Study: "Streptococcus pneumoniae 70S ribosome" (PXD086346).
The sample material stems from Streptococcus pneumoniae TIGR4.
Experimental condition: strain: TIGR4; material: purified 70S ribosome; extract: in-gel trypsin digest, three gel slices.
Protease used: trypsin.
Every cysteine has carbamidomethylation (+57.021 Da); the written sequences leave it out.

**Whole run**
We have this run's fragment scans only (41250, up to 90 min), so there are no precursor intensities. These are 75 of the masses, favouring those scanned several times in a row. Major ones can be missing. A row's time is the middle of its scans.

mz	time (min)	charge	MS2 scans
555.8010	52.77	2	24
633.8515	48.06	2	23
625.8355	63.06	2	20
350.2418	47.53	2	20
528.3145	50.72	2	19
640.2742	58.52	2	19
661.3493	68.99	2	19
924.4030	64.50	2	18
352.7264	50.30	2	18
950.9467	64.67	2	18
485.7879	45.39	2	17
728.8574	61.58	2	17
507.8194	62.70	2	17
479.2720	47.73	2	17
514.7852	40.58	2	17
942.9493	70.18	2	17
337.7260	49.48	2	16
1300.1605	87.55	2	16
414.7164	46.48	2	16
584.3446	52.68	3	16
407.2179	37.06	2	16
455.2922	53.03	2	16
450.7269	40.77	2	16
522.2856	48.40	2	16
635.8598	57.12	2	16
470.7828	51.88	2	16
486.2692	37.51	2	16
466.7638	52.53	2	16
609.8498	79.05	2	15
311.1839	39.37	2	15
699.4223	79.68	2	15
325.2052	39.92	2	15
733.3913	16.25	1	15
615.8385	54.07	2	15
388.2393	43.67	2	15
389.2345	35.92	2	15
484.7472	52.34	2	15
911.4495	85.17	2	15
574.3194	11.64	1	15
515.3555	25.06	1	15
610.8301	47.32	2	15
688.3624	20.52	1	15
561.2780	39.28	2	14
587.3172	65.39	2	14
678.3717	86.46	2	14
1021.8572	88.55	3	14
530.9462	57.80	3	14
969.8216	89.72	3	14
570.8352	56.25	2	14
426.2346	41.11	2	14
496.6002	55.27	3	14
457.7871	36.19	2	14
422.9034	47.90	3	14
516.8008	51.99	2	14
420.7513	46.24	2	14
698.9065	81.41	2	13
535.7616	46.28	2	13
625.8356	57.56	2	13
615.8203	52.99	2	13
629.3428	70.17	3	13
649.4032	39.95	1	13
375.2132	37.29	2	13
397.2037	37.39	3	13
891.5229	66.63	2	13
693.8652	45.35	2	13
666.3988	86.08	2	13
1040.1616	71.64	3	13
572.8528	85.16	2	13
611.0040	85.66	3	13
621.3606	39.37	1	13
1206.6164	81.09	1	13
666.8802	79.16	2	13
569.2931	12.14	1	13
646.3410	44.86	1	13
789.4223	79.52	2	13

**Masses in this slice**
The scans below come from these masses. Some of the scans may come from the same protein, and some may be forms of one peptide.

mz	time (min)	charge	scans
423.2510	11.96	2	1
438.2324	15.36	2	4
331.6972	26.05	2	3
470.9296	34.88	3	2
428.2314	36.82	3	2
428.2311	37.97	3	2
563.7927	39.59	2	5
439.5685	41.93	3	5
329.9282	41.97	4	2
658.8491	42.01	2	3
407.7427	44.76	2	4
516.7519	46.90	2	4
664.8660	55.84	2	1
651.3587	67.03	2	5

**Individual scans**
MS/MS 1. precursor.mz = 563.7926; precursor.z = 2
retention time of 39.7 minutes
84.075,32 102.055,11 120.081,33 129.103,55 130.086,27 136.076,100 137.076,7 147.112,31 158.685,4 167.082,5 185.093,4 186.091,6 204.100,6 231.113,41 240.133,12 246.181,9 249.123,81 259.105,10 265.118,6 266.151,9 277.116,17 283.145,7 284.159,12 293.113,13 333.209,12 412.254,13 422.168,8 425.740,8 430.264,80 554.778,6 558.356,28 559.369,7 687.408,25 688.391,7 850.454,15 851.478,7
Annotated peaks:
147.112  y1 +K
246.181  y2 +V
333.209  y3 +S
430.264  y4 +P
558.356  y5 +K
687.408  y6 +E
850.454  y7 +Y
425.740  y7++
277.116  b2 +EF
129.103  y1-H2O
130.086  y1-NH3
412.254  y4-H2O
259.105  b2-H2O
422.168  b3-H2O
102.055  a1
249.123  a2
554.778  parent-H2O++
167.082  PS-H2O internal
185.093  PS internal
265.118  YE-CO internal
266.151  PSV-H2O internal
284.159  PSV internal
293.113  YE internal
120.081  imm F
136.076  imm Y
Putative IDs:
1. EFYEKPSVK	very high, 99%

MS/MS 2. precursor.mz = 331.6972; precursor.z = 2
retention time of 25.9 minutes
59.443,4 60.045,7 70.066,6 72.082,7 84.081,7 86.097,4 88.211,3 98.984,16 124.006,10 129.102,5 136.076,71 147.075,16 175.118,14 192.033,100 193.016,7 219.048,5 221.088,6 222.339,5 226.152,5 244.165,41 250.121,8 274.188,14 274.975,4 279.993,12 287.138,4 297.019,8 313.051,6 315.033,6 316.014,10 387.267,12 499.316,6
Annotated peaks: nothing assigned
Putative IDs: no reliable match

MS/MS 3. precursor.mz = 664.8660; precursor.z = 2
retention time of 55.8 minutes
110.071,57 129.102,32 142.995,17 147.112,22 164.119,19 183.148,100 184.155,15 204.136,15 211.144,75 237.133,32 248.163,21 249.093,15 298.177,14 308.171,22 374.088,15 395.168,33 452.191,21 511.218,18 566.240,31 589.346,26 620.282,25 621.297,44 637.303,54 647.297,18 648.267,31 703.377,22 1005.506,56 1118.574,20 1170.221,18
Annotated peaks:
147.112  y1 +K
248.163  y2 +T
589.346  y5 +PML
703.377  y6 +N
1005.506  y9 +SSQ
1118.574  y10 +L
211.144  b2 +LP
129.102  y1-H2O
183.148  a2
298.177  PLS internal
Putative IDs:
1. LPLSSQNPMLTK	very high, 99%

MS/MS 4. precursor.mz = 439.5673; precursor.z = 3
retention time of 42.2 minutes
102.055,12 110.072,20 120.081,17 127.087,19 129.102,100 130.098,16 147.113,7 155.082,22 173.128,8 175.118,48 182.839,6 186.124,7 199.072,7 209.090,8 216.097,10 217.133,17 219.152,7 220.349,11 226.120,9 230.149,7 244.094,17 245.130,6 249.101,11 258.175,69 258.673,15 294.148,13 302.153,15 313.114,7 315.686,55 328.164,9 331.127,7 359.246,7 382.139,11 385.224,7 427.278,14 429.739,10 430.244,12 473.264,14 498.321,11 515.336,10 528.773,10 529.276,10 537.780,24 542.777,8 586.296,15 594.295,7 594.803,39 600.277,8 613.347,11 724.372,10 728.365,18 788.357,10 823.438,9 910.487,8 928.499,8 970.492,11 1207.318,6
Annotated peaks:
175.118  y1 +R
515.336  y4 +ALR
258.175  y4++
315.686  y5++ +D
429.739  y7++ +LD
473.264  y8++ +S
537.780  y9++ +E
594.803  y10++ +N
427.278  y3-NH3
498.321  y4-NH3
613.347  y5-NH3
728.365  y6-NH3
928.499  y8-NH3
528.773  y9-H2O++
529.276  y9-NH3++
586.296  y10-NH3++
226.120  b2-NH3
216.097  NE-CO internal
244.094  NE internal
313.114  NES-H2O internal
331.127  NES internal
102.055  imm E
Putative IDs:
1. KNESLDDALRR	very high, 99%

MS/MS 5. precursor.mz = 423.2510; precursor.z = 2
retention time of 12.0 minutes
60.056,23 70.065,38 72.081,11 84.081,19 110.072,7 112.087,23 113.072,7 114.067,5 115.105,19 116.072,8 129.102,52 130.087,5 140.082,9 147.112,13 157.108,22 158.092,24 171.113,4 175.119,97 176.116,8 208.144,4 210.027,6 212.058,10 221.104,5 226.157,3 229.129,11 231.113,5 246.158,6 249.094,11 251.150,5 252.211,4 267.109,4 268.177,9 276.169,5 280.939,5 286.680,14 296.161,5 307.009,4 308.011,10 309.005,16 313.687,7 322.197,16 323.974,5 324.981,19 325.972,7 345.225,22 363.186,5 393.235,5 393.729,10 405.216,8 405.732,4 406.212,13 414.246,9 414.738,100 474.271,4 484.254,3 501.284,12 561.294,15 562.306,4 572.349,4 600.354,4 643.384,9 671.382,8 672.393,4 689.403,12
Annotated peaks:
175.119  y1 +R
246.158  y2 +A
345.225  y3 +V
474.271  y4 +E
561.294  y5 +S
689.403  y6 +K
501.284  b4
600.354  b5 +V
671.382  b6 +A
157.108  y1-H2O
158.092  y1-NH3
229.129  y2-NH3
268.177  b2-NH3
484.254  b4-NH3
414.246  parent-H2O++
414.738  parent-NH3++
171.113  VA internal
72.081  imm V
84.081  imm K-NH3
112.087  imm R-NH3
Putative IDs:
1. RKSEVAR	very high, 99%

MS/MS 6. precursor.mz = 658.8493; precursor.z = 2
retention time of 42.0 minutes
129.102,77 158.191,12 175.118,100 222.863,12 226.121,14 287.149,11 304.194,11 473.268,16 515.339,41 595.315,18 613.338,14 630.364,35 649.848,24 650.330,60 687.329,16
Annotated peaks:
175.118  y1 +R
515.339  y4 +ALR
630.364  y5 +D
687.329  b6
613.338  y5-NH3
226.121  b2-NH3
649.848  parent-H2O++
650.330  parent-NH3++
Putative IDs:
1. KNESLDDALRR	high, 90%

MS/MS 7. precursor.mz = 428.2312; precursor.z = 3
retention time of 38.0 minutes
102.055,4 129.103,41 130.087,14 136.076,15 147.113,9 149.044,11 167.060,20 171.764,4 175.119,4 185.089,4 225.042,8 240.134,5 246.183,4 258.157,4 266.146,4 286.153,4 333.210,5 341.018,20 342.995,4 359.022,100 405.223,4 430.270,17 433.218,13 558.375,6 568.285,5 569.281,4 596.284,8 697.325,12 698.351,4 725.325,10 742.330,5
Against scan 1, the neutral mass is about 156.10 Da heavier. The peaks in common include scan 1's y1, y2, y3 and y4. Shifted by that mass: that scan's b2 to 433.218 (b3 here).
Annotated peaks:
147.113  y1 +K
246.183  y2 +V
333.210  y3 +S
430.270  y4 +P
286.153  b2 +RE
433.218  b3 +F
596.284  b4 +Y
725.325  b5 +E
129.103  y1-H2O
130.087  y1-NH3
258.157  a2
405.223  a3
568.285  a4
102.055  imm E
136.076  imm Y
Putative IDs:
1. REFYEKPSVK	very high, 99%

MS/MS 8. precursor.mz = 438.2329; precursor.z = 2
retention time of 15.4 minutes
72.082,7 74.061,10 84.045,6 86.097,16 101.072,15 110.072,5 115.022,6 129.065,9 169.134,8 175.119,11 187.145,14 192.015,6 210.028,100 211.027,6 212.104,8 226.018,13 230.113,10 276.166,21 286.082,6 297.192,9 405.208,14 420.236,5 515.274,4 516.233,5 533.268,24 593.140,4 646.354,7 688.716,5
Annotated peaks:
175.119  y1 +R
276.166  y2 +T
405.208  y3 +E
533.268  y4 +Q
646.354  y5 +L
129.065  b2 +AG
230.113  b3 +T
212.104  b3-H2O
101.072  a2
74.061  imm T
84.045  imm E-H2O
86.097  imm L/I
Putative IDs:
1. AGTLQETR	very high, 99%

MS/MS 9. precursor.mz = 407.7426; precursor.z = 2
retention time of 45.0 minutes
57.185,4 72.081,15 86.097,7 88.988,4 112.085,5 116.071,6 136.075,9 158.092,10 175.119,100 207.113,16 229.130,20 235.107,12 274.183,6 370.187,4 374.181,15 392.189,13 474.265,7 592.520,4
Annotated peaks:
175.119  y1 +R
274.183  y2 +V
474.265  y4 +AE
158.092  y1-NH3
72.081  imm V
86.097  imm L/I
112.085  imm R-NH3
Putative IDs:
1. VAGIAEVR	low, 60%
2. none of these	low, 40%

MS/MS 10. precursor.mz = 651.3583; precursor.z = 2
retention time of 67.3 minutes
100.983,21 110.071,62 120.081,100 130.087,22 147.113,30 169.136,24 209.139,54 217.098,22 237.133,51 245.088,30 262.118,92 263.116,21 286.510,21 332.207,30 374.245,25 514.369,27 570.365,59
Annotated peaks:
147.113  y1 +K
374.245  y4 +VGA
570.365  y6 +PV
262.118  b2 +FN
130.087  y1-NH3
245.088  b2-NH3
120.081  imm F
Putative IDs:
1. FNIEEVPVVGAK	high, 90%

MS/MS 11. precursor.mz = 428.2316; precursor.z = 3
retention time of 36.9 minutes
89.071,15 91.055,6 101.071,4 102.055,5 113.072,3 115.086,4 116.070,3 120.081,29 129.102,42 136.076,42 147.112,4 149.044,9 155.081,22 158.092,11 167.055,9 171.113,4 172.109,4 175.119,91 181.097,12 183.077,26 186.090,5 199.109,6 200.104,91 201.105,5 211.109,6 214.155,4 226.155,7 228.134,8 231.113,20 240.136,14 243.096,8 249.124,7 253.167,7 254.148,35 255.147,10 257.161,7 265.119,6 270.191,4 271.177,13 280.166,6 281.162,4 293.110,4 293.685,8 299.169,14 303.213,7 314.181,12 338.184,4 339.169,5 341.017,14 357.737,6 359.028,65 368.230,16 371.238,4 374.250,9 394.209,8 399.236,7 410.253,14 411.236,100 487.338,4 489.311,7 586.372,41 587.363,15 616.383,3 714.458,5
Against scan 1, the neutral mass is about 156.10 Da heavier. Moved by the same mass: that scan's y1 to 303.213 (y2 here), y3 to 489.311 (y4 here), y4 to 586.372 (y5 here), y5 to 714.458 (y6 here).
Annotated peaks:
175.119  y1 +R
303.213  y2 +K
489.311  y4 +SV
586.372  y5 +P
293.685  y5++
714.458  y6 +K
357.737  y6++
158.092  y1-NH3
102.055  a1
249.124  a2
120.081  imm F
136.076  imm Y
Putative IDs:
1. EFYEKPSVKR	very high, 99%

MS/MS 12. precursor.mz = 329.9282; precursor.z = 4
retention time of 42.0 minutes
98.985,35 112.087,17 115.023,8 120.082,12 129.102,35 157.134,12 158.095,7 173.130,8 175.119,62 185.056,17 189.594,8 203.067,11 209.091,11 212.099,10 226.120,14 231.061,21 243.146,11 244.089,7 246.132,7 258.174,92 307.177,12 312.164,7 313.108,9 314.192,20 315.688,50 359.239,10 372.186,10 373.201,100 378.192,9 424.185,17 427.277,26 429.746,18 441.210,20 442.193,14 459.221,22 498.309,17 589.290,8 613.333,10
Same neutral mass as scan 4, at another charge and at about the same time. Shared peaks include scan 4's y1, y4++, y5++ and y7++.
Annotated peaks:
175.119  y1 +R
258.174  y4++ +ALR
315.688  y5++ +D
373.201  y6++ +D
429.746  y7++ +L
243.146  b2 +KN
372.186  b3 +E
459.221  b4 +S
158.095  y1-NH3
314.192  y2-NH3
427.277  y3-NH3
498.309  y4-NH3
613.333  y5-NH3
307.177  y5-NH3++
226.120  b2-NH3
441.210  b4-H2O
442.193  b4-NH3
203.067  DD-CO internal
231.061  DD internal
112.087  imm R-NH3
Putative IDs:
1. KNESLDDALRR	very high, 99%

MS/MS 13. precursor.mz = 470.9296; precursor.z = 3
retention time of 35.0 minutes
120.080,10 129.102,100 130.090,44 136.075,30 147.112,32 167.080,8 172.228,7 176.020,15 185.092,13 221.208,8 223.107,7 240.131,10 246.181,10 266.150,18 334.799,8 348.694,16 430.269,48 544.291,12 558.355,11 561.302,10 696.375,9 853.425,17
Relative to scan 7, this peptide measures about 128.10 Da heavier. The peaks in common include that scan's y1, y2 and y4. Shifted by that mass: scan 7's b5 to 853.425 (b6 here).
Annotated peaks:
147.112  y1 +K
246.181  y2 +V
430.269  y4 +PS
558.355  y5 +K
853.425  b6
129.102  y1-H2O
544.291  b4-NH3
120.080  imm F
136.075  imm Y
Putative IDs:
1. KREFYEKPSVK	high, 90%

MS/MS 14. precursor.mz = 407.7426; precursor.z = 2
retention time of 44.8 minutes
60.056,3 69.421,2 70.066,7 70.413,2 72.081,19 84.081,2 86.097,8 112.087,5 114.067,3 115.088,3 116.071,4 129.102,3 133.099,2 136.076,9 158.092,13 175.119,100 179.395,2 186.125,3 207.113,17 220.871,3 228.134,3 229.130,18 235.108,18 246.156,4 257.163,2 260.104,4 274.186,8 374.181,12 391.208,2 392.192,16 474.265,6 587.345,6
Annotated peaks:
175.119  y1 +R
274.186  y2 +V
474.265  y4 +AE
587.345  y5 +I
228.134  b3 +VAG
158.092  y1-NH3
257.163  y2-NH3
72.081  imm V
86.097  imm L/I
112.087  imm R-NH3
Putative IDs:
1. VAGIAEVR	low, 50%
2. none of these	low, 50%

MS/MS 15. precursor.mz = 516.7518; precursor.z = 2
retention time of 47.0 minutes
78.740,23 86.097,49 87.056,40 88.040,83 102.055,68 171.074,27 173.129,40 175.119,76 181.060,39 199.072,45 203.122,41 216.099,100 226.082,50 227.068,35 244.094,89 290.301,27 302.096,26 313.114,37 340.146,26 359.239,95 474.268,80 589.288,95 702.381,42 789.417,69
Annotated peaks:
175.119  y1 +R
359.239  y3 +AL
474.268  y4 +D
589.288  y5 +D
702.381  y6 +L
789.417  y7 +S
244.094  b2 +NE
226.082  b2-H2O
227.068  b2-NH3
313.114  b3-H2O
87.056  a1
216.099  a2
86.097  imm L/I
88.040  imm D
102.055  imm E
Putative IDs:
1. NESLDDALR	very high, 99%

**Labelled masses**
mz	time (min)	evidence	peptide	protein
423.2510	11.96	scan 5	RKSEVAR	rpsU
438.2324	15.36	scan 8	AGTLQETR	rpsU
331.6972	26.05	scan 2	no label	-
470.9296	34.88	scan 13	KREFYEKPSVK	rpsU
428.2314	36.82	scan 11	EFYEKPSVKR	rpsU
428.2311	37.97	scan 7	REFYEKPSVK	rpsU
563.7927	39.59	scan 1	EFYEKPSVK	rpsU
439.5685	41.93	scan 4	KNESLDDALRR	rpsU
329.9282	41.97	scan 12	KNESLDDALRR	rpsU
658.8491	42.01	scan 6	KNESLDDALRR	rpsU
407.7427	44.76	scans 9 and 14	VAGIAEVR (uncertain)	parC, if the peptide is right
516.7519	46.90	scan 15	NESLDDALR	rpsU
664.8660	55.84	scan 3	LPLSSQNPMLTK	Ribosome biogenesis GTPase A (A0A0H2UQ83)
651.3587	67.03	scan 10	FNIEEVPVVGAK	parC

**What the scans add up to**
- Scans 1, 4, 5, 6, 7, 8, 11, 12, 13 and 15: 8 peptides of Small ribosomal subunit protein bS21 (rpsU, P66524). These scans cover residues 8-18, 26-45 and 47-53 of its 58 residues.